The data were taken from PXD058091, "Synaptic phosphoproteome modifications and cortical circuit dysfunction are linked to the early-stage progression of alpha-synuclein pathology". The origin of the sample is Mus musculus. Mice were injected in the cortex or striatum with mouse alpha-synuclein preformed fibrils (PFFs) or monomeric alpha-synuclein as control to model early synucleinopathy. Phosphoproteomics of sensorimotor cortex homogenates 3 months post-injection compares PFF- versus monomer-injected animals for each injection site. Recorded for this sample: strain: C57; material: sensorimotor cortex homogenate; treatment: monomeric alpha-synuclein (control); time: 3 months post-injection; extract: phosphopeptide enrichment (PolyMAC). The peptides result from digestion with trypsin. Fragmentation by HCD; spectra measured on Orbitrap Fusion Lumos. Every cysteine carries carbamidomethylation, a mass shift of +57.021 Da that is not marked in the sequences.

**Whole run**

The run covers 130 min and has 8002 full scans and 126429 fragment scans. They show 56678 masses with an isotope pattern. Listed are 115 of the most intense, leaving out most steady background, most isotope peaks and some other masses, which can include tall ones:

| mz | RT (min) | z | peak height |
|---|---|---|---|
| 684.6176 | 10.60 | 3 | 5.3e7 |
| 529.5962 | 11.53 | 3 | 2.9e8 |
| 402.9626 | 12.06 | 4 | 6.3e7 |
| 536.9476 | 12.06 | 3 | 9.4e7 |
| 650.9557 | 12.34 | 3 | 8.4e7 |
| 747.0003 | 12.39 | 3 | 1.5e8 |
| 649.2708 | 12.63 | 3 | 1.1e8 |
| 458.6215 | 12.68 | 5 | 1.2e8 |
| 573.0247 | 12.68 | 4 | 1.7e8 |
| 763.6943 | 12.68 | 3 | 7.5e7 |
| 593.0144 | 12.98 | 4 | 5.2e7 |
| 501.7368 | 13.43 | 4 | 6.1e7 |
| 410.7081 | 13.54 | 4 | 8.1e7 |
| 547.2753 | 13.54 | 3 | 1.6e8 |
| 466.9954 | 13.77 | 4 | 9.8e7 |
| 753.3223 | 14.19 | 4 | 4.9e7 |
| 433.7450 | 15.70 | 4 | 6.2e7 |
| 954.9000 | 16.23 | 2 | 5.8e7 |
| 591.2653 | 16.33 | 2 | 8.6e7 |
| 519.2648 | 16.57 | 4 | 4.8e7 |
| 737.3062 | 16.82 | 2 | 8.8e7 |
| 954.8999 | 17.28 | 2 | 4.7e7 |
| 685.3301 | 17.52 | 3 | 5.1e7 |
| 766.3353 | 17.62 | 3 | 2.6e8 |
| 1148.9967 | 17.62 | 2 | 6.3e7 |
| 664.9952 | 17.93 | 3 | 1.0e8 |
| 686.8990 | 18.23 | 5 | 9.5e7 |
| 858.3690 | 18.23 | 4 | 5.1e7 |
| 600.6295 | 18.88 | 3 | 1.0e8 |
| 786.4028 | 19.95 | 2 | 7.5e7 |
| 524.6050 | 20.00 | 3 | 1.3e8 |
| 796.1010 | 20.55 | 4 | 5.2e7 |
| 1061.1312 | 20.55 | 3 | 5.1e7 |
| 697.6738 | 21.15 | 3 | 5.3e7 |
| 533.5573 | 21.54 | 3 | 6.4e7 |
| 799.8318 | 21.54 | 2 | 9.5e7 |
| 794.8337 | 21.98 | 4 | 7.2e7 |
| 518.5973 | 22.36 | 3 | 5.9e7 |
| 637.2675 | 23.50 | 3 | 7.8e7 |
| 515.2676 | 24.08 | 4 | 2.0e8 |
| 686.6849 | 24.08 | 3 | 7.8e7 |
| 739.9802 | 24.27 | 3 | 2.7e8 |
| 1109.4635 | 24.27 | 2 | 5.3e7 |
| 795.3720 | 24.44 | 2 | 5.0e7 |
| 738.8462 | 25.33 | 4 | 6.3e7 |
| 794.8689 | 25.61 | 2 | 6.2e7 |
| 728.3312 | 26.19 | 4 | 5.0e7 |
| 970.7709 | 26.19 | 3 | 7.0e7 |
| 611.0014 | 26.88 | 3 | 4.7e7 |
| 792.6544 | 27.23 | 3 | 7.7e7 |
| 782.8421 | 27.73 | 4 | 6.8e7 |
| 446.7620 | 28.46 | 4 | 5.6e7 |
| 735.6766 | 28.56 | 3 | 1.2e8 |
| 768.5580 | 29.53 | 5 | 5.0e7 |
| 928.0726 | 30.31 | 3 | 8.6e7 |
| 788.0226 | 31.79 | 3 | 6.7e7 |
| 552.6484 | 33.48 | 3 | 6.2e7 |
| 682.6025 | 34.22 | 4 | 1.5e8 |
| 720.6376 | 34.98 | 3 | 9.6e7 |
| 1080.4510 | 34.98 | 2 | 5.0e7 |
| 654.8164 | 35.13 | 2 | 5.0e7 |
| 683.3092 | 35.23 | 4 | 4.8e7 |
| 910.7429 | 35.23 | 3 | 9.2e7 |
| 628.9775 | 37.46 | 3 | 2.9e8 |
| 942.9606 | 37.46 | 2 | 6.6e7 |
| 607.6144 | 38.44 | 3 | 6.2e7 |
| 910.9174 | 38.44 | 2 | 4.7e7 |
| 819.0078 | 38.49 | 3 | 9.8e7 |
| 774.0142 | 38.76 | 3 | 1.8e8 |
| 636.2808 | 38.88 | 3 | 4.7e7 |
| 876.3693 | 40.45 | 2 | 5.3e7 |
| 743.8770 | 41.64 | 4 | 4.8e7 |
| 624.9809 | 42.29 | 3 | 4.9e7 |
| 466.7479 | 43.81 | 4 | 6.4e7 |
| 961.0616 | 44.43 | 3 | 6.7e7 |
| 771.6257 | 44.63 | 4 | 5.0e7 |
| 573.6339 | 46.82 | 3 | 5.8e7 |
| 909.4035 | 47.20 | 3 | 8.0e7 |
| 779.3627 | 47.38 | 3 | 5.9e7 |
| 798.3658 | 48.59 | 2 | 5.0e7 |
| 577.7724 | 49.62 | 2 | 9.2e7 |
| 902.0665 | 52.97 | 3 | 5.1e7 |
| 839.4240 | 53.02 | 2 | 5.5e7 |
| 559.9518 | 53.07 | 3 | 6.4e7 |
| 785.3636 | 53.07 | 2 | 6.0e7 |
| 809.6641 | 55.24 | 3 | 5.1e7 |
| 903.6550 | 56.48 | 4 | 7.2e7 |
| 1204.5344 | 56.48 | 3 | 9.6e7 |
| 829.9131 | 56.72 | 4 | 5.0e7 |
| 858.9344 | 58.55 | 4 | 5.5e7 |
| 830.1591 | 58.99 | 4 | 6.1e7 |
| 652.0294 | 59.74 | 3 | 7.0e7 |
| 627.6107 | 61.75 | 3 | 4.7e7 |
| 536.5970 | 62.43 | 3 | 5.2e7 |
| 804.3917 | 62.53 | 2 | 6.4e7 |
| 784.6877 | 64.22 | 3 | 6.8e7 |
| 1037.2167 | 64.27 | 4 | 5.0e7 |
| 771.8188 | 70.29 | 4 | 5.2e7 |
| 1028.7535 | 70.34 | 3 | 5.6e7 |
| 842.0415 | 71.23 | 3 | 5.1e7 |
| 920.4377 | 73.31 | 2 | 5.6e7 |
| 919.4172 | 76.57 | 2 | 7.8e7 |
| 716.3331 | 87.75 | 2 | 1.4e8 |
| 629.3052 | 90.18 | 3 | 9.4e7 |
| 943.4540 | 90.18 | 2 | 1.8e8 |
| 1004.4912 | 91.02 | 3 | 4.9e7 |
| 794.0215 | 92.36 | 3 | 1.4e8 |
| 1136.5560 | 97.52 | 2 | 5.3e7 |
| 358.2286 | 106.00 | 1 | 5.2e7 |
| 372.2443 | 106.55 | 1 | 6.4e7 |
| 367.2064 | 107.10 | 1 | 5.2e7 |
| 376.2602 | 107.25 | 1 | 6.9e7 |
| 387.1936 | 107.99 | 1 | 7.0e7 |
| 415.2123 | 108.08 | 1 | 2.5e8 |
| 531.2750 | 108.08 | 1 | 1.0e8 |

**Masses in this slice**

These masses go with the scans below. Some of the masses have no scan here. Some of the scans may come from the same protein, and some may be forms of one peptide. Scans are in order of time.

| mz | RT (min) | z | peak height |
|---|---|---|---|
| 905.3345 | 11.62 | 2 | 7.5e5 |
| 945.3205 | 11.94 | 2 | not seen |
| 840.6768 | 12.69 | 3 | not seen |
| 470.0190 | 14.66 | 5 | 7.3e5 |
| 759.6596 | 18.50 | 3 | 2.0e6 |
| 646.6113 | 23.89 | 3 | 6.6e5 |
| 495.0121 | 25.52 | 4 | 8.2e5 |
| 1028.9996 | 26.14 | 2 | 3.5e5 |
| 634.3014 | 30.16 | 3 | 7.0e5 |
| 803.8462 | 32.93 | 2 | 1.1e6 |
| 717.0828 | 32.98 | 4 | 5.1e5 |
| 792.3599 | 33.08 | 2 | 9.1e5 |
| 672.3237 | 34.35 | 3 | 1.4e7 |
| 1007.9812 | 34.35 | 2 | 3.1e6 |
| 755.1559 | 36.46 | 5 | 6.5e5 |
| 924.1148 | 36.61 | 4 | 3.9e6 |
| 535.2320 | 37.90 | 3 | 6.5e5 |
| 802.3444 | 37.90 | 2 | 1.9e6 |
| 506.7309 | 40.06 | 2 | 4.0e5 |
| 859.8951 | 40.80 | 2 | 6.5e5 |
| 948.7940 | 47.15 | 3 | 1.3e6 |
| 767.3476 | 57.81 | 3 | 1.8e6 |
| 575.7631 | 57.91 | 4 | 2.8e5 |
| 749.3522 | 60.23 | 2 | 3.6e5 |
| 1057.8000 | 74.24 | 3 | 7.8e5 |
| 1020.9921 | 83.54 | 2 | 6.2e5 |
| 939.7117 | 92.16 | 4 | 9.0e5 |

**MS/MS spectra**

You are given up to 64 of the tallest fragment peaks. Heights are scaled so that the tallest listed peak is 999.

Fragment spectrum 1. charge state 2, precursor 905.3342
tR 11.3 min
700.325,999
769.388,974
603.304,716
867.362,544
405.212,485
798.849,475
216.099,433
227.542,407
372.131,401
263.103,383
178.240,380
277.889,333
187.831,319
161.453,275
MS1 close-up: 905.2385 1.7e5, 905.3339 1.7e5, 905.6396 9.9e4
Rank 1: SQS(+79.97)SDTEQPS(+79.97)PTSGGGK (doubtful); SQSS(+79.97)DTEQPS(+79.97)PTSGGGK (doubtful); SQSSDT(+79.97)EQPS(+79.97)PTSGGGK (doubtful)
Source protein: Eukaryotic translation initiation factor 4B (Eif4b, Q8BGD9)
Assignments for the leading candidate: b2 = 216.099, y5 = 405.212, y7 = 603.304, y9-H3PO4 = 769.388, y9 = 867.362

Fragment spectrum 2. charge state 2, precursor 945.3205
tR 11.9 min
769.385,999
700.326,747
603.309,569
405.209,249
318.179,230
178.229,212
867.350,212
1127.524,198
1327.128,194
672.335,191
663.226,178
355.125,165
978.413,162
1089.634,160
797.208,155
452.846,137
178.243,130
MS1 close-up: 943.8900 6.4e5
Rank 1: S(+79.97)QS(+79.97)SDTEQPS(+79.97)PTSGGGK (doubtful); S(+79.97)QSS(+79.97)DTEQPS(+79.97)PTSGGGK (doubtful); SQS(+79.97)S(+79.97)DTEQPS(+79.97)PTSGGGK (doubtful); S(+79.97)QSSDT(+79.97)EQPS(+79.97)PTSGGGK (doubtful)
Source protein: Eukaryotic translation initiation factor 4B (Eif4b, Q8BGD9), if the peptide is right
Assignments for the leading candidate: y4 = 318.179, y5 = 405.209, y7 = 603.309, y8-H3PO4 = 672.335, y9-H3PO4 = 769.385, y9 = 867.350, y12-H3PO4 = 1127.524

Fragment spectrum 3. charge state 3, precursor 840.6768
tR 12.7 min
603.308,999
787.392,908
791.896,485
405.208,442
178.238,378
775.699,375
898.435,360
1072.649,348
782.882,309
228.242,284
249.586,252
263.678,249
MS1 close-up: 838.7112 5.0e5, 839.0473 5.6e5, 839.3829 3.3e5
Rank 1: SS(+79.97)NPPARSQS(+79.97)SDTEQPSPTSGGGK via the M+1 peak (doubtful); SS(+79.97)NPPARS(+79.97)QSSDTEQPSPTSGGGK via the M+1 peak (doubtful); SS(+79.97)NPPARSQSS(+79.97)DTEQPSPTSGGGK via the M+1 peak (doubtful); S(+79.97)S(+79.97)NPPARSQSSDTEQPSPTSGGGK via the M+1 peak (doubtful)
Source protein: Eukaryotic translation initiation factor 4B (Eif4b, Q8BGD9), if the peptide is right
Assignments for the leading candidate: y5 = 405.208, y7 = 603.308, y9 = 787.392, y10-NH3 = 898.435

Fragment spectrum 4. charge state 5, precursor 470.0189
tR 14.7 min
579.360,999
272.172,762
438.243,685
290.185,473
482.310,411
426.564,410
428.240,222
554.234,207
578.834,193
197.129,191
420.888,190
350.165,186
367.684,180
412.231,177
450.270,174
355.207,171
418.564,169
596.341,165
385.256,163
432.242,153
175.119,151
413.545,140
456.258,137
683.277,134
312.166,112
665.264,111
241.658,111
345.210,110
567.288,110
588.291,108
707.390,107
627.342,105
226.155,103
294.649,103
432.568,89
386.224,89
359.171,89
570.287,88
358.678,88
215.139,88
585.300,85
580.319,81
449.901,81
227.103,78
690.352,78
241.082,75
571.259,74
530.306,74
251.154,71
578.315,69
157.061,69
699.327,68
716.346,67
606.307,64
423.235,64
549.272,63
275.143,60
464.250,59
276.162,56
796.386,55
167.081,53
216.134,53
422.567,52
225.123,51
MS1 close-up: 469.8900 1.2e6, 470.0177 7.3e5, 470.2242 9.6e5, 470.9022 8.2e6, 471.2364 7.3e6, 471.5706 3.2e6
Rank 1: QT(+79.97)IIDT(+79.97)VDPY(+79.97)PVGKPPLPR (leaning)
Source protein: Rap guanine nucleotide exchange factor 2 (Rapgef2, A0A0A6YWG7), if the peptide is right
Assignments: y1 = 175.119, y4²⁺ = 241.658, y2 = 272.172, y5²⁺ = 290.185, y3 = 385.256, y4 = 482.310, y5 = 579.360

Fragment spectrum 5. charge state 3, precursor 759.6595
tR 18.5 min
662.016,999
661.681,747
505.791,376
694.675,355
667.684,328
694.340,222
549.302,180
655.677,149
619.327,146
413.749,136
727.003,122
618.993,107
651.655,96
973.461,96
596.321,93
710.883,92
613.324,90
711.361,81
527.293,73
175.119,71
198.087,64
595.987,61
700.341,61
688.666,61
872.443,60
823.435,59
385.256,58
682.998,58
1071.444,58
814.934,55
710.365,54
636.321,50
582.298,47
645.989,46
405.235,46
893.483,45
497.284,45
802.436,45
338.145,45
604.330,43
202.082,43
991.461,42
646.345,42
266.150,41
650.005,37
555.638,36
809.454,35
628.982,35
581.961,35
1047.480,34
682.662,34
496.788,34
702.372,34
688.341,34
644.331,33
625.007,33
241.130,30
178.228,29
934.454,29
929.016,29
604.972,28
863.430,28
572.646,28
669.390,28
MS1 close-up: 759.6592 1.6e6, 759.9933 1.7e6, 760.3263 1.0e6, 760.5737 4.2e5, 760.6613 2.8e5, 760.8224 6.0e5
Rank 1: unassigned

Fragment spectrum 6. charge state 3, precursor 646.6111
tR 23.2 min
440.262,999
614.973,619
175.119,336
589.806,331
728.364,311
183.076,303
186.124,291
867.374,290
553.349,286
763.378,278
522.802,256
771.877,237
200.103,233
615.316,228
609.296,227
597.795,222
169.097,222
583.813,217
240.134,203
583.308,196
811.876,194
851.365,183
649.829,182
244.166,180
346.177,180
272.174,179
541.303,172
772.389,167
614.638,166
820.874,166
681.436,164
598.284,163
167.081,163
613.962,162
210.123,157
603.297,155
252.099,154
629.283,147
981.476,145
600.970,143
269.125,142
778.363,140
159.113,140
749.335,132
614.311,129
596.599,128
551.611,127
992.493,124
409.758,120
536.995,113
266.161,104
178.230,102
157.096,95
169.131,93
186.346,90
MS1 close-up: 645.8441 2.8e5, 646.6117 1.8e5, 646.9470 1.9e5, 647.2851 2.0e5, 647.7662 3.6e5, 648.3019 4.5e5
Rank 1: AQS(+79.97)GTDSS(+79.97)PEHKIPAPR (tentative); AQSGT(+79.97)DSS(+79.97)PEHKIPAPR (doubtful); AQSGTDS(+79.97)S(+79.97)PEHKIPAPR (doubtful); AQS(+79.97)GTDS(+79.97)SPEHKIPAPR (doubtful)
Source protein: Serine/arginine repetitive matrix protein 2 (Srrm2, Q8BTI8)
Assignments for the leading candidate: y1 = 175.119, b2-NH3 = 183.076, b2 = 200.103, b3-H3PO4 = 269.125, y2 = 272.174, y7²⁺ = 409.758, y4 = 440.262, y9²⁺ = 522.802, y5 = 553.349, y10-NH3²⁺ = 597.795, parent-H3PO4³⁺ = 613.962, y11²⁺ = 649.829, y6 = 681.436, b14-H3PO4²⁺ = 749.335, y15-H3PO4²⁺ = 820.874

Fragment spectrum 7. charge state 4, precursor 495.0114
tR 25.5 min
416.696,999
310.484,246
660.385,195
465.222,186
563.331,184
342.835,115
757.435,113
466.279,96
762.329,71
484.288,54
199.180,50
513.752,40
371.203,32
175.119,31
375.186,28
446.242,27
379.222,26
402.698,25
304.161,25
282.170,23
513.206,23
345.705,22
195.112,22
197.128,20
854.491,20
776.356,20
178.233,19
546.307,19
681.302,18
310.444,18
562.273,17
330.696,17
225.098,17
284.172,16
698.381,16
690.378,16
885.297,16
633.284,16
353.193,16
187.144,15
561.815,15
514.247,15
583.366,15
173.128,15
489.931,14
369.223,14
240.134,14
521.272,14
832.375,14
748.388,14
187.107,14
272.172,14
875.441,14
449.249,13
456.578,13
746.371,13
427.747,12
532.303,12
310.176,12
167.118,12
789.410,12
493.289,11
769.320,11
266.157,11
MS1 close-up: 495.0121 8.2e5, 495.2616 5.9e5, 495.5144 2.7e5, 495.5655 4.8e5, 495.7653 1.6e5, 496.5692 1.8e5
Rank 1: RRSPS(+79.97)PAPPPPPPPPPPR (leaning); RRS(+79.97)PSPAPPPPPPPPPPR (doubtful)
Source protein: Serine/arginine repetitive matrix protein 1 (Srrm1, Q52KI8)
Assignments for the leading candidate: internal-PP-CO = 167.118, y1 = 175.119, internal-PP = 195.112, y2 = 272.172, y5²⁺ = 282.170, b8³⁺ = 310.484, y6²⁺ = 330.696, b9³⁺ = 342.835, y3 = 369.223, b10³⁺ = 375.186, y7²⁺ = 379.222, b7²⁺ = 416.696, y8²⁺ = 427.747, y4-NH3 = 449.249, b8²⁺ = 465.222, y4 = 466.279, b9²⁺ = 513.752, y5-NH3 = 546.307, b11-H3PO4²⁺ = 561.815, b10²⁺ = 562.273, y5 = 563.331, y6 = 660.385, y7 = 757.435, y8 = 854.491

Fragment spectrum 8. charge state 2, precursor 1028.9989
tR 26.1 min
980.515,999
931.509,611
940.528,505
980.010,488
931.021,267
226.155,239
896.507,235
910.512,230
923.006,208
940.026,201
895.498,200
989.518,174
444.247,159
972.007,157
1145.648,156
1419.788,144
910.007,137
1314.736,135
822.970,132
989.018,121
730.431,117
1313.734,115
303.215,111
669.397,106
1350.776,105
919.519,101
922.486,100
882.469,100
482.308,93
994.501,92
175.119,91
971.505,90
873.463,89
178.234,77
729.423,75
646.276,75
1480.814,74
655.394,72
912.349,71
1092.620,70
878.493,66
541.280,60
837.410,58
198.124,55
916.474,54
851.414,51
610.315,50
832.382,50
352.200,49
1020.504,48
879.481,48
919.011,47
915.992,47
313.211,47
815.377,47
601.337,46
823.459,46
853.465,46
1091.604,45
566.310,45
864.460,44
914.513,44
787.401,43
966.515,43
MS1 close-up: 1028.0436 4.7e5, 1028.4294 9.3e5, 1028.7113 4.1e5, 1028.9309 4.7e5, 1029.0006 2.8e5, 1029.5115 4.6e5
Rank 1: RRS(+79.97)PS(+79.97)PAPPPPPPPPPPR (tentative)
Source protein: Serine/arginine repetitive matrix protein 1 (Srrm1, Q52KI8), if the peptide is right
Assignments: y1 = 175.119, b2 = 313.211, y3-NH3 = 352.200, b5-H3PO4 = 646.276, b7 = 912.349, parent-H3PO4²⁺ = 980.010, parent-H3PO4²⁺ iso1 = 980.515, y11 = 1145.648, y13 = 1313.734, y13 iso1 = 1314.736

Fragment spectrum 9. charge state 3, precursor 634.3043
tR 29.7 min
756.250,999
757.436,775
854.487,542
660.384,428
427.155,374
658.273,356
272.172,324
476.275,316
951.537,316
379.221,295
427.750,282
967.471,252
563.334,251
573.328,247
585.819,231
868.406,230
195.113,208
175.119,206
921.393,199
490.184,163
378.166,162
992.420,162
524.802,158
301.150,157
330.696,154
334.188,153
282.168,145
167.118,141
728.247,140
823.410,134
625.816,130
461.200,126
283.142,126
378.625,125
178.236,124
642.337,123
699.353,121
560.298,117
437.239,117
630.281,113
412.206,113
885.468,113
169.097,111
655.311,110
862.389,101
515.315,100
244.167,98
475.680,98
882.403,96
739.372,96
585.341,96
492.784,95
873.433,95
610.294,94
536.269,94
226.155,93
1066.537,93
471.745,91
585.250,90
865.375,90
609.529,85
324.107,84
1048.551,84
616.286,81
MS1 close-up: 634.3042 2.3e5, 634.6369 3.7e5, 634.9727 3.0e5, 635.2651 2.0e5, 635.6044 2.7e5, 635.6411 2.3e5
Rank 1: RS(+79.97)PS(+79.97)PAPPPPPPPPPPR (confident)
Source protein: Serine/arginine repetitive matrix protein 1 (Srrm1, Q52KI8)
Assignments: internal-PP-CO = 167.118, internal-PA = 169.097, y1 = 175.119, internal-PP = 195.113, y2 = 272.172, y5²⁺ = 282.168, b2 = 324.107, y6²⁺ = 330.696, b7-H3PO4²⁺ = 378.166, b6²⁺ = 378.625, y7²⁺ = 379.221, b7²⁺ = 427.155, y8²⁺ = 427.750, b8²⁺ = 475.680, y9²⁺ = 476.275, b4-H3PO4 = 490.184, y10²⁺ = 524.802, y5 = 563.334, y11²⁺ = 573.328, b6-H3PO4 = 658.273, y6 = 660.384, b6 = 756.250, y7 = 757.436, y8 = 854.487, y9 = 951.537

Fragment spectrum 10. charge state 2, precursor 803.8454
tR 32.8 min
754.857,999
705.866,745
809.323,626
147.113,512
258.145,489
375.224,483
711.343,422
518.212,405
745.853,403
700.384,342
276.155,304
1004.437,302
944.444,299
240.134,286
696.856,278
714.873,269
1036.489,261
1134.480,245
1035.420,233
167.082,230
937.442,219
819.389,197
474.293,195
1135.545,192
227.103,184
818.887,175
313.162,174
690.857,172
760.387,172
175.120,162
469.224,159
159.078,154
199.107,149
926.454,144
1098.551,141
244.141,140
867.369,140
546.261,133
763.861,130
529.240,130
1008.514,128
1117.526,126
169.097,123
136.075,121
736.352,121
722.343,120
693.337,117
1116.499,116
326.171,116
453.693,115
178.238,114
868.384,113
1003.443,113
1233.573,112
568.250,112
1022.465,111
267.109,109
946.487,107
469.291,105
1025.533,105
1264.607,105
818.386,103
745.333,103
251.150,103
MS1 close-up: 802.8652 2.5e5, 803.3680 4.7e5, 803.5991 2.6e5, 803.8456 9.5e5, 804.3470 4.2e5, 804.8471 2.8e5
Rank 1: RSS(+79.97)SELS(+79.97)PEVVEK (leaning); RSSS(+79.97)ELS(+79.97)PEVVEK (doubtful); RS(+79.97)SSELS(+79.97)PEVVEK (doubtful)
Source protein: Serine/arginine repetitive matrix protein 2 (Srrm2, Q8BTI8)
Assignments for the leading candidate: y1 = 147.113, internal-PE-CO = 199.107, internal-PE = 227.103, b2 = 244.141, y2-H2O = 258.145, y2 = 276.155, b3-H3PO4 = 313.162, internal-PEV = 326.171, y3 = 375.224, b8-H3PO4²⁺ = 453.693, y4 = 474.293, b9-H3PO4²⁺ = 518.212, b5-H3PO4 = 529.240, y9-H2O²⁺ = 546.261, y6 = 700.384, parent-H3PO4²⁺ = 754.857, b7-H3PO4 = 809.323, y7 = 867.369, b9-H3PO4 = 1035.420, y10-H3PO4 = 1098.551, b10-H3PO4 = 1134.480

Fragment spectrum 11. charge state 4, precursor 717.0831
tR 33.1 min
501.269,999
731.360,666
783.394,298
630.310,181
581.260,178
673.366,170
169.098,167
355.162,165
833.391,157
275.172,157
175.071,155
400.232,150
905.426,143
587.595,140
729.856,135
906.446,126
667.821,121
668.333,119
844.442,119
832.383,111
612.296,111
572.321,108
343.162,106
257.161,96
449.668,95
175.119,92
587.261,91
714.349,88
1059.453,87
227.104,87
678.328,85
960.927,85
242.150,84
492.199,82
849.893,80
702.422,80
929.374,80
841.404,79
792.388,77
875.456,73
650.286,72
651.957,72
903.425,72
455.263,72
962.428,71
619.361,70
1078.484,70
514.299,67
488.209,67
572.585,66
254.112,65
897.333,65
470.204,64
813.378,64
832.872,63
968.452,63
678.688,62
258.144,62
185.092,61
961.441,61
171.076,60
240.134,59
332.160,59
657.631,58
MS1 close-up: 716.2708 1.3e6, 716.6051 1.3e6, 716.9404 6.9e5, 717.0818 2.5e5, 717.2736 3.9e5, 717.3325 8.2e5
Rank 1: VKSGT(+79.97)PPRPGSVTNMQADECTATPQR (tentative); VKS(+79.97)GTPPRPGSVTNMQADECTATPQR (doubtful); VKSGTPPRPGS(+79.97)VTNMQADECTATPQR (doubtful); VKSGTPPRPGSVT(+79.97)NMQADECTATPQR (doubtful)
Source protein: Serine/arginine repetitive matrix protein 2 (Srrm2, Q8BTI8)
Assignments for the leading candidate: y1 = 175.119, y3 = 400.232, b5-H3PO4 = 455.263, y4 = 501.269, y5 = 572.321, b6 = 650.286, y6 = 673.366, b14²⁺ = 729.856, y7 = 833.391, y8 = 962.428, y9-H2O = 1059.453

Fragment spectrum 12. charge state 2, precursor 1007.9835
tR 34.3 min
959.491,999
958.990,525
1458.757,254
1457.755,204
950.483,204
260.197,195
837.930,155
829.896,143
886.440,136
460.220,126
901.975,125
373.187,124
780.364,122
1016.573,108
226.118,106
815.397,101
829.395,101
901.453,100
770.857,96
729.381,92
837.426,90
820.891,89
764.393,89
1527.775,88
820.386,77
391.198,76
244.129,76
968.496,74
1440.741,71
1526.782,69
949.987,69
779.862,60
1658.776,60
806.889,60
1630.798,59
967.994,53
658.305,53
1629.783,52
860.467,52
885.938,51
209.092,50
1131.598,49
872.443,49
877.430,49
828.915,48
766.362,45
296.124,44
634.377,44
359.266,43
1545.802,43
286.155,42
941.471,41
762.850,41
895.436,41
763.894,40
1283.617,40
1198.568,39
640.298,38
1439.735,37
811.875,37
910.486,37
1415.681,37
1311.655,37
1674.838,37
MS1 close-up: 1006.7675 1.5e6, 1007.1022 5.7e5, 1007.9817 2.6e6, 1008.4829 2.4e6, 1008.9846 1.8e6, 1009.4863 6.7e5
Rank 1: DKFS(+79.97)PTQDRPESSTVLK (confident)
Source protein: Serine/arginine repetitive matrix protein 2 (Srrm2, Q8BTI8)
Assignments: b2-H2O = 226.118, b2 = 244.129, y2 = 260.197, y3 = 359.266, b3-H2O = 373.187, b3 = 391.198, b4-H3PO4 = 460.220, y6 = 634.377, y13²⁺ = 729.381, y14-H3PO4²⁺ = 763.894, b14-H3PO4²⁺ = 779.862, b15-H3PO4²⁺ = 829.395, b15-H3PO4²⁺ iso1 = 829.896, y15-H3PO4²⁺ = 837.426, y15-H3PO4²⁺ iso1 = 837.930, y8 = 860.467, b16-H3PO4²⁺ = 885.938, parent-H3PO4²⁺ = 958.990, parent-H3PO4²⁺ iso1 = 959.491, y9 = 1016.573, y10 = 1131.598, y13-H2O = 1439.735, y13-NH3 = 1440.741, y13 = 1457.755, y13 iso1 = 1458.757, y14-H3PO4 = 1526.782, y14-H3PO4 iso1 = 1527.775

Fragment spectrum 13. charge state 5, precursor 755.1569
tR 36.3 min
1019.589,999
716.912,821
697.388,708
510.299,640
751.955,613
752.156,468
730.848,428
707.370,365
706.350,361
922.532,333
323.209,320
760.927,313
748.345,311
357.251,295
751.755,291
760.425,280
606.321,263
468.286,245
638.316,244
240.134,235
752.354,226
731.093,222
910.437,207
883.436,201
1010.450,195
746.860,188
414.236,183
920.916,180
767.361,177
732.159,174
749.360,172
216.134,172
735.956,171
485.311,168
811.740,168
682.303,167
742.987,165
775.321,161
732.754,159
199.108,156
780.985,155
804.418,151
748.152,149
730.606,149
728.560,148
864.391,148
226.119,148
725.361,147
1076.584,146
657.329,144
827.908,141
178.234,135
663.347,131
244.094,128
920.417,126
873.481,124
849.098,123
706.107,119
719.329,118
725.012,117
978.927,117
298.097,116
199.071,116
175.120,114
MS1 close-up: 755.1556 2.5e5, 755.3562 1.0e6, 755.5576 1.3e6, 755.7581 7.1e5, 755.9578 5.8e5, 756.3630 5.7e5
Rank 1: ESEKS(+79.97)LENETLNKEEDCHSPTSKPPKPDQPLK (tentative); ES(+79.97)EKSLENETLNKEEDCHSPTSKPPKPDQPLK (doubtful); ESEKSLENET(+79.97)LNKEEDCHSPTSKPPKPDQPLK (doubtful)
Source protein: Eukaryotic translation initiation factor 4B (Eif4b, Q8BGD9)
Assignments for the leading candidate: b2-H2O = 199.071, internal-KPP = 323.209, y3 = 357.251, internal-PTSK = 414.236, y4-NH3 = 468.286, y4 = 485.311, y9²⁺ = 510.299, y16³⁺ = 606.321, internal-PPKPDQ = 663.347, y6 = 697.388, y13²⁺ = 716.912, parent-NH3⁵⁺ = 751.755, parent-NH3⁵⁺ iso1 = 751.955, parent-NH3⁵⁺ iso2 = 752.156, parent-NH3⁵⁺ iso3 = 752.354, y14²⁺ = 760.425, y14²⁺ iso1 = 760.927, y22³⁺ = 849.098, y8 = 922.532, y9 = 1019.589

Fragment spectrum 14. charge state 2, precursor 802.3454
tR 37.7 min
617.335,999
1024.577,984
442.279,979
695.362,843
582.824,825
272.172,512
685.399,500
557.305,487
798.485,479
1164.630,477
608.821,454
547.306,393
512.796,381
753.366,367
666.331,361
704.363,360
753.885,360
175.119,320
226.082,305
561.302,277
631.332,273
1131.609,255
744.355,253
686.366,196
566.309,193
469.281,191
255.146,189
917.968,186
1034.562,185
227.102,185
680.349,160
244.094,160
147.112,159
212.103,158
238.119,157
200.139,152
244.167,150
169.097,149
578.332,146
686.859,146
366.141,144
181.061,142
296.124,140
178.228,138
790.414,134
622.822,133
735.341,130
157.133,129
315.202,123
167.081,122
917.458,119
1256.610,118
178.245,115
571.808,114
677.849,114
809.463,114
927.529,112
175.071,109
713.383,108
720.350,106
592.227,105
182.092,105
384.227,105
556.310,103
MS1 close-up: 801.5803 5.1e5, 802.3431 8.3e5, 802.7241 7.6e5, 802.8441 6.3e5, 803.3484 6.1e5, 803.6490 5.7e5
Rank 1: SSS(+79.97)AS(+79.97)PELKDGLPR (confident)
Source protein: Serine/arginine repetitive matrix protein 2 (Srrm2, Q8BTI8)
Assignments: b2 = 175.071, y1 = 175.119, internal-PE = 227.102, b3-H3PO4 = 244.094, y2-NH3 = 255.146, y2 = 272.172, y4 = 442.279, y9²⁺ = 512.796, y10-H3PO4²⁺ = 547.306, y5 = 557.305, y11-H3PO4²⁺ = 582.824, y12-H3PO4²⁺ = 666.331, y6 = 685.399, y7 = 798.485, y8 = 927.529, y9 = 1024.577, y11-H3PO4 = 1164.630

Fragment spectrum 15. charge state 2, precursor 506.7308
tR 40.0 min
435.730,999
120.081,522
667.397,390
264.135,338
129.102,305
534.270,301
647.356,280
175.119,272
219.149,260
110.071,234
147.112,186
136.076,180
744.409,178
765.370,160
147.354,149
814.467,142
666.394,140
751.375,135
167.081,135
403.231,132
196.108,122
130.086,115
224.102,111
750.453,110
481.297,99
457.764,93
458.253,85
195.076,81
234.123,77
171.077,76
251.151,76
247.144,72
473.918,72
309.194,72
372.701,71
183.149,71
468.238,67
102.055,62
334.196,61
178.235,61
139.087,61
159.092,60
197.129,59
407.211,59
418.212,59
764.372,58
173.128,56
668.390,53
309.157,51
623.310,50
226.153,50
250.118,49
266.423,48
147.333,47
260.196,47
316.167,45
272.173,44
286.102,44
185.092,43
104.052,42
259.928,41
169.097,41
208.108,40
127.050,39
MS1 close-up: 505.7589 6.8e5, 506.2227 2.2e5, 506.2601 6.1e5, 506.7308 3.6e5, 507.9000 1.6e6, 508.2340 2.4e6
Rank 1: TS(+79.97)PLMLDR (fairly confident)
Source protein: Serine/arginine repetitive matrix protein 2 (Srrm2, Q8BTI8)
Assignments: Imm-M = 104.052, b2-H3PO4 = 171.077, y1 = 175.119, y3 = 403.231, y4 = 534.270, y5 = 647.356, y6 = 744.409

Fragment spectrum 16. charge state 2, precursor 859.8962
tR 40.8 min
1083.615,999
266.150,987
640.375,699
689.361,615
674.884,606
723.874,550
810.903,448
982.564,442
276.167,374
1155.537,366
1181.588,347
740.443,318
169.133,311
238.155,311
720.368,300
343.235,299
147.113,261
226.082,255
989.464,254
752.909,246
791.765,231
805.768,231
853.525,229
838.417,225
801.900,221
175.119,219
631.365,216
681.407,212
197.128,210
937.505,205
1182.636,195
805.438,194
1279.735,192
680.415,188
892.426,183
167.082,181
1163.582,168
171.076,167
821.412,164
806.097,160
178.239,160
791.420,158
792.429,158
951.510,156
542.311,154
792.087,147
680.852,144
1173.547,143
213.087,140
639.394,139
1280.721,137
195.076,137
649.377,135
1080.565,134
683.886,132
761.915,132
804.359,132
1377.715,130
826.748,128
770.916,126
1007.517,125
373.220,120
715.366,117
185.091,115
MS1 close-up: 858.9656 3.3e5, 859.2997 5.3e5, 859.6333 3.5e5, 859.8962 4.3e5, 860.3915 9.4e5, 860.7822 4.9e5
Rank 1: SSS(+79.97)PVTELTARS(+79.97)PVK (leaning); S(+79.97)SSPVTELTARS(+79.97)PVK (doubtful); SS(+79.97)SPVTELTARS(+79.97)PVK (doubtful)
Source protein: Serine/arginine repetitive matrix protein 2 (Srrm2, Q8BTI8)
Assignments for the leading candidate: y1 = 147.113, internal-PV-CO = 169.133, internal-PV = 197.128, y3 = 343.235, y10-H3PO4²⁺ = 542.311, y6-H3PO4 = 639.394, y12-H3PO4²⁺ = 640.375, y12-NH3²⁺ = 680.852, y12²⁺ = 689.361, y13-H3PO4²⁺ = 723.874, y7-H3PO4 = 740.443, parent-H3PO4²⁺ = 810.903, y7 = 838.417, y8-H3PO4 = 853.525, y8 = 951.510, y9-H3PO4 = 982.564, y10-H3PO4 = 1083.615, y10-H2O = 1163.582, y10 = 1181.588, y12-H3PO4 = 1279.735, y12 = 1377.715

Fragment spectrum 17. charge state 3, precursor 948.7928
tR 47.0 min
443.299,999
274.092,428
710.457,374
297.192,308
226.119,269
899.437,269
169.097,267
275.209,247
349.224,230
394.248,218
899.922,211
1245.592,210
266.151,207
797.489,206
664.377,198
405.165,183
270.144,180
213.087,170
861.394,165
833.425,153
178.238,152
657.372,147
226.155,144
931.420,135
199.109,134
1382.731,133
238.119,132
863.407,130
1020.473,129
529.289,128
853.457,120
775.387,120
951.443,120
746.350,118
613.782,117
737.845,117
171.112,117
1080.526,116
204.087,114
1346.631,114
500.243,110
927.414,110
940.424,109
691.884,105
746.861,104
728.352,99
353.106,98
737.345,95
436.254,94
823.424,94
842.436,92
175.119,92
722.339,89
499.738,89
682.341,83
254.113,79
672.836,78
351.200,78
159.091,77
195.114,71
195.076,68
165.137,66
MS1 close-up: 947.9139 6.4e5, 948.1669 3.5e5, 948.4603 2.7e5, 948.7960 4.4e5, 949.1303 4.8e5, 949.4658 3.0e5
Rank 1: KPPAPPS(+79.97)PVQSQS(+79.97)PSTNWSPAVPAKK via the M+1 peak (leaning); KPPAPPS(+79.97)PVQS(+79.97)QSPSTNWSPAVPAKK via the M+1 peak (doubtful); KPPAPPSPVQS(+79.97)QS(+79.97)PSTNWSPAVPAKK via the M+1 peak (doubtful)
Source protein: Serine/arginine repetitive matrix protein 1 (Srrm1, Q52KI8)
Assignments for the leading candidate: Imm-W = 159.091, b2 = 226.155, internal-PPA = 266.151, y2 = 275.209, internal-PAK = 297.192, b4 = 394.248, internal-PAVPA = 436.254, y4 = 443.299, b7-H3PO4 = 657.372, y13²⁺ = 691.884, y7 = 710.457, b7-H2O = 737.345, y14²⁺ = 775.387, y8 = 797.489, y13 = 1382.731

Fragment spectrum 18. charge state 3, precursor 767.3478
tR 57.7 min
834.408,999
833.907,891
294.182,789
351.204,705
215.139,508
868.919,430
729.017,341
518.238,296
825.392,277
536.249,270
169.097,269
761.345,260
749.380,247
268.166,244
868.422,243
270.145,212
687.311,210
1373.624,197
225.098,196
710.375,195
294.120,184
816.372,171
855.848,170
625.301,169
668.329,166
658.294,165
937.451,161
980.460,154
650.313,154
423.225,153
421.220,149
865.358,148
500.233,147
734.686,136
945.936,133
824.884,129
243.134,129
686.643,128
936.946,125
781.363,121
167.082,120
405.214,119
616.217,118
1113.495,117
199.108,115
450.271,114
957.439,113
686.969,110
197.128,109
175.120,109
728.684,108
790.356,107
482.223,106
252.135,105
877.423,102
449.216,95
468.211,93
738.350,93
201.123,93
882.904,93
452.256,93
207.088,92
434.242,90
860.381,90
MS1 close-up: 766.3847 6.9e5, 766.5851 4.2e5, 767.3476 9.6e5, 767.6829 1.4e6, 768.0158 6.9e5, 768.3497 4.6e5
Rank 1: ELSHS(+79.97)PPRENSFESSLEFK (fairly confident)
Source protein: Serine/arginine repetitive matrix protein 2 (Srrm2, Q8BTI8)
Assignments: a2 = 215.139, b2 = 243.134, y2 = 294.182, y3-H2O = 405.214, y3 = 423.225, b4-H2O = 449.216, b5-H3PO4 = 536.249, b5-H2O = 616.217, y17³⁺ = 686.643, y6 = 710.375, parent-H3PO4³⁺ = 734.686, parent-H2O³⁺ = 761.345, b14-H3PO4²⁺ = 790.356, y14-NH3²⁺ = 825.392, y14²⁺ = 833.907, y14²⁺ iso1 = 834.408, y15-H3PO4²⁺ = 868.422, y15-H3PO4²⁺ iso1 = 868.919, y16-H3PO4²⁺ = 936.946, y16-H3PO4²⁺ iso1 = 937.451, y17-H3PO4²⁺ = 980.460

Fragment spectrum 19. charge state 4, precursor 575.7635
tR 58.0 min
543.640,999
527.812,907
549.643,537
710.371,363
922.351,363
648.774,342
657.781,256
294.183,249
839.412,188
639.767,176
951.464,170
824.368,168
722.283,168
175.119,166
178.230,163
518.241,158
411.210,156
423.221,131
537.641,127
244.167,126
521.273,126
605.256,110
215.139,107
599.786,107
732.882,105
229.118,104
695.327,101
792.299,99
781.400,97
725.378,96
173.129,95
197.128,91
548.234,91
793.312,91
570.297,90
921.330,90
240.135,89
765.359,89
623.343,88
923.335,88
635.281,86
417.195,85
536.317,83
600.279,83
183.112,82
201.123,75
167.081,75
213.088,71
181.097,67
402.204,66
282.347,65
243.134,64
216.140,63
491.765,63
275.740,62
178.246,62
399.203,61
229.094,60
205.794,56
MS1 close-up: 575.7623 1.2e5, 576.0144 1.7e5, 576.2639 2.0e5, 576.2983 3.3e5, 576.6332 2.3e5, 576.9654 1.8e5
Same neutral mass as scan 18, at another charge and at about the same time. The peaks in common include that scan's b2, y2, y3 and y6.
Rank 1: ELSHS(+79.97)PPRENSFESSLEFK (leaning); ELS(+79.97)HSPPRENSFESSLEFK (doubtful); ELSHSPPRENS(+79.97)FESSLEFK (doubtful)
Source protein: Serine/arginine repetitive matrix protein 2 (Srrm2, Q8BTI8)
Assignments for the leading candidate: a2 = 215.139, b2 = 243.134, y2 = 294.183, y7-H2O²⁺ = 411.210, y3 = 423.221, y4 = 536.317, b9-H2O²⁺ = 548.234, b10-H2O²⁺ = 605.256, y5 = 623.343, b11-H2O²⁺ = 648.774, b11²⁺ = 657.781, y6 = 710.371, y7 = 839.412

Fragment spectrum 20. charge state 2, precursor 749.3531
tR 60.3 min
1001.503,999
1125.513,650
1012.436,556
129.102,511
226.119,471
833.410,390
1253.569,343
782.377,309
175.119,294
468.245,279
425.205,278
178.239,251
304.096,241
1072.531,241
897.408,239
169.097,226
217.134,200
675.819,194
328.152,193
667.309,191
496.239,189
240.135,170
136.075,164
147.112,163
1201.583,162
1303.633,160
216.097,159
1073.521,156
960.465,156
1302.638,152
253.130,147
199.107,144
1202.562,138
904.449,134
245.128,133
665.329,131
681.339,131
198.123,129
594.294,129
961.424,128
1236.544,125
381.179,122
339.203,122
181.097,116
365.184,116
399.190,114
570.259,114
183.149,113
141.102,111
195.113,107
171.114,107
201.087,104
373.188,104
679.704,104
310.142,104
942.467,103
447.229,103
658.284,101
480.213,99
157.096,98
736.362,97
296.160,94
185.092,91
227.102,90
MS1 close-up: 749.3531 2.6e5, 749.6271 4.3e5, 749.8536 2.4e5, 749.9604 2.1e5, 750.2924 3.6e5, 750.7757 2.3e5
Rank 1: FPQLDDTSFANSR (confident)
Source protein: Fatty acid synthase (Fasn, P19096)
Assignments: y1 = 175.119, a2 = 217.134, b2 = 245.128, internal-PQL = 339.203, b3 = 373.188, y4 = 447.229, y5 = 594.294, y12-NH3²⁺ = 667.309, y12²⁺ = 675.819, y6 = 681.339, y7 = 782.377, y8 = 897.408, y9 = 1012.436, y10 = 1125.513, b11 = 1236.544, y11 = 1253.569

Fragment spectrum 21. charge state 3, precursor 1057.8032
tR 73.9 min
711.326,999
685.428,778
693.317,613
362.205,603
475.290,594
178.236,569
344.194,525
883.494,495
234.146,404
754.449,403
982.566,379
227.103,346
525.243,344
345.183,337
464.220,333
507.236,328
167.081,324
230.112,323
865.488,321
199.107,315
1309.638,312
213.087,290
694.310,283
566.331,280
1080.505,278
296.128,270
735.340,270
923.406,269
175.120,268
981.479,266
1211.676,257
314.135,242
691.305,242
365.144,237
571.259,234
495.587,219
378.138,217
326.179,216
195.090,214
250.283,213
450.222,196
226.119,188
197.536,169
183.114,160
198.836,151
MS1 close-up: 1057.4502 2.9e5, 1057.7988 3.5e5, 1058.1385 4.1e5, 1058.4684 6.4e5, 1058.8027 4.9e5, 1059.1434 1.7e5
Rank 1: GHTQTWPDTSS(+79.97)PEVMQTQVES(+79.97)PLLQSK (leaning); GHTQTWPDTS(+79.97)SPEVMQTQVES(+79.97)PLLQSK (doubtful); GHTQTWPDT(+79.97)SSPEVMQTQVES(+79.97)PLLQSK (doubtful)
Source protein: Serine/arginine repetitive matrix protein 2 (Srrm2, Q8BTI8)
Assignments for the leading candidate: b2 = 195.090, internal-PE-CO = 199.107, internal-PD = 213.087, internal-PE = 227.103, internal-TQ = 230.112, y2 = 234.146, internal-PDT-H2O = 296.128, internal-PDT = 314.135, y3-H2O = 344.194, y3-NH3 = 345.183, y3 = 362.205, y4 = 475.290, b5-H2O = 507.236, b5 = 525.243, y6 = 685.428, b6-H2O = 693.317, b6 = 711.326, y7-H3PO4 = 754.449, y8-H3PO4 = 883.494, b8 = 923.406, y8 = 981.479, y9-H3PO4 = 982.566, y11-H3PO4 = 1211.676, y11 = 1309.638

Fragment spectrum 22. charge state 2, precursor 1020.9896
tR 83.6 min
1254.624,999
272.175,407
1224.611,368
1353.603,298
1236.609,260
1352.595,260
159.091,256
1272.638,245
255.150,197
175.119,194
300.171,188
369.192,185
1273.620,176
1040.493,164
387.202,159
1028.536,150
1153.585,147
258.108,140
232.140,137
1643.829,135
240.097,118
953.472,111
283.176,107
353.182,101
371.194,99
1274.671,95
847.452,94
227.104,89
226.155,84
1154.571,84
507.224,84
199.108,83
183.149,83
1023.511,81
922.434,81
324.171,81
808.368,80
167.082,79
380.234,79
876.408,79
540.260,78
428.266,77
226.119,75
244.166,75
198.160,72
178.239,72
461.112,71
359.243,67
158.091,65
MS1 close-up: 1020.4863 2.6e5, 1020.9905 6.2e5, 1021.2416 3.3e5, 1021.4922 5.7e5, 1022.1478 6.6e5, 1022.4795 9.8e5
Rank 1: WLSTSIPEAQWQSS(+79.97)LAR via the M+1 peak (tentative); WLSTSIPEAQWQS(+79.97)SLAR via the M+1 peak (doubtful)
Source protein: Fatty acid synthase (Fasn, P19096), if the peptide is right
Assignments for the leading candidate: y1-NH3 = 158.091, Imm-W = 159.091, y1 = 175.119, internal-PE-CO = 199.108, internal-PE = 227.104, a2 = 272.175, b2 = 300.171, y3 = 359.243, b3-H2O = 369.192, b3 = 387.202, y4-H3PO4 = 428.266, y9-H3PO4 = 1028.536, y11-H3PO4 = 1254.624, y11 = 1352.595, y11 iso1 = 1353.603

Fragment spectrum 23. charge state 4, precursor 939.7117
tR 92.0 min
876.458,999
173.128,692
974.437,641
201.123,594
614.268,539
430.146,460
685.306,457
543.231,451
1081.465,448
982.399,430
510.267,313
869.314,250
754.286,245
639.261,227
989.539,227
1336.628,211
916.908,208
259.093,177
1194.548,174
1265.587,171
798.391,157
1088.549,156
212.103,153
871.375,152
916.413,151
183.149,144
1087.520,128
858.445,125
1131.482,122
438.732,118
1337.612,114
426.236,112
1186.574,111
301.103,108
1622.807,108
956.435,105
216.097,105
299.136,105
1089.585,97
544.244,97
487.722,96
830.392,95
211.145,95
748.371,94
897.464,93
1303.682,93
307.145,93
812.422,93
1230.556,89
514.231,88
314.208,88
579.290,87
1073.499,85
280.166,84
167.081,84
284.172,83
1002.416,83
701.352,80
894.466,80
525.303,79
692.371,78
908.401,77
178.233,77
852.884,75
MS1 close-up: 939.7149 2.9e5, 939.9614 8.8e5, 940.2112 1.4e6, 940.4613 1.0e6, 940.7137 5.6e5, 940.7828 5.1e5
Rank 1: SLLPNSSQDELMEVEKSEQPLSQVLPSLS(+79.97)PEHK (fairly confident)
Source protein: Serine/arginine repetitive matrix protein 2 (Srrm2, Q8BTI8)
Assignments: a2 = 173.128, b2 = 201.123, y2 = 284.172, internal-PNS = 299.136, b3 = 314.208, internal-QPLS = 426.236, y8-H3PO4²⁺ = 438.732, y8²⁺ = 487.722, y4 = 510.267, b5 = 525.303, y5-H3PO4 = 579.290, y6-H3PO4 = 692.371, y8-H3PO4 = 876.458, y8-H2O = 956.435, y8 = 974.437, y9-H3PO4 = 989.539, y9 = 1087.520, y10 = 1186.574

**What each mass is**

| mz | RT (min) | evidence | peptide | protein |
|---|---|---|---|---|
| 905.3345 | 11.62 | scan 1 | SQS(+79.97)SDTEQPS(+79.97)PTSGGGK (site uncertain) | Eif4b |
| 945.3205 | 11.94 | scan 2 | S(+79.97)QS(+79.97)SDTEQPS(+79.97)PTSGGGK (only a guess) | Eif4b, if the peptide is right |
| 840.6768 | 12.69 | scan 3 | SS(+79.97)NPPARSQS(+79.97)SDTEQPSPTSGGGK via the M+1 peak (only a guess) | Eif4b, if the peptide is right |
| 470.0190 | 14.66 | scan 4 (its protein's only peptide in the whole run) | QT(+79.97)IIDT(+79.97)VDPY(+79.97)PVGKPPLPR (uncertain) | Rapgef2, if the peptide is right (rests on one peptide) |
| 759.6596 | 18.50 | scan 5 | no label | - |
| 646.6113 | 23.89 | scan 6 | AQS(+79.97)GTDSS(+79.97)PEHKIPAPR (site uncertain) | Srrm2 |
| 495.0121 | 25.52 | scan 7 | RRSPS(+79.97)PAPPPPPPPPPPR (site uncertain) | Srrm1 |
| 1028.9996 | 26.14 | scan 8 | RRS(+79.97)PS(+79.97)PAPPPPPPPPPPR (uncertain) | Srrm1, if the peptide is right |
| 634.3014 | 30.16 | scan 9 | RS(+79.97)PS(+79.97)PAPPPPPPPPPPR | Srrm1 |
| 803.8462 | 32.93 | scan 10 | RSS(+79.97)SELS(+79.97)PEVVEK (site uncertain) | Srrm2 |
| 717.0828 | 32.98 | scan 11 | VKSGT(+79.97)PPRPGSVTNMQADECTATPQR (site uncertain) | Srrm2 |
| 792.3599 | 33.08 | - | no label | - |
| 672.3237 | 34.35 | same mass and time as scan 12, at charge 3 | DKFS(+79.97)PTQDRPESSTVLK | Srrm2 |
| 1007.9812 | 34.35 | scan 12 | DKFS(+79.97)PTQDRPESSTVLK | Srrm2 |
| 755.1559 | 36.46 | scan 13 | ESEKS(+79.97)LENETLNKEEDCHSPTSKPPKPDQPLK (site uncertain) | Eif4b |
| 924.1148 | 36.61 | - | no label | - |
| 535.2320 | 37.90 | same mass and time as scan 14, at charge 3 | SSS(+79.97)AS(+79.97)PELKDGLPR | Srrm2 |
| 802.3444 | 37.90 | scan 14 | SSS(+79.97)AS(+79.97)PELKDGLPR | Srrm2 |
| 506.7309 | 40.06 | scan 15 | TS(+79.97)PLMLDR | Srrm2 |
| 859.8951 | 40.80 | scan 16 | SSS(+79.97)PVTELTARS(+79.97)PVK (site uncertain) | Srrm2 |
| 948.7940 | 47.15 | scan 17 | KPPAPPS(+79.97)PVQSQS(+79.97)PSTNWSPAVPAKK via the M+1 peak (site uncertain) | Srrm1 |
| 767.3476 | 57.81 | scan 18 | ELSHS(+79.97)PPRENSFESSLEFK | Srrm2 |
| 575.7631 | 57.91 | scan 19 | ELSHS(+79.97)PPRENSFESSLEFK (site uncertain) | Srrm2 |
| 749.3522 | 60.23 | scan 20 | FPQLDDTSFANSR | Fasn |
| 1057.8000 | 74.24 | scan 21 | GHTQTWPDTSS(+79.97)PEVMQTQVES(+79.97)PLLQSK (site uncertain) | Srrm2 |
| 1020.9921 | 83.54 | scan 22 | WLSTSIPEAQWQSS(+79.97)LAR via the M+1 peak (uncertain) | Fasn, if the peptide is right |
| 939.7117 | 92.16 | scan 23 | SLLPNSSQDELMEVEKSEQPLSQVLPSLS(+79.97)PEHK | Srrm2 |

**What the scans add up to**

- Scans 1 and 13: 2 peptides of Eukaryotic translation initiation factor 4B (Eif4b, Q8BGD9). These scans cover residues 441-472 and 495-511 of its 611 residues. Scans 2 and 3 may belong here too.
- Scans 6, 10, 11, 12, 14, 15, 16, 18, 19, 21 and 23: 10 peptides of Serine/arginine repetitive matrix protein 2 (Srrm2, Q8BTI8). These scans cover residues 819-844, 1028-1054, 1066-1080, 1148-1164, 1188-1220, 1274-1292, 1337-1349, 1376-1389, 1570-1586 and 2350-2357 of its 2703 residues.
- Scans 7, 9 and 17: 3 peptides of Serine/arginine repetitive matrix protein 1 (Srrm1, Q52KI8). These scans cover residues 570-587 and 804-829 of its 946 residues. Scan 8 may belong here too.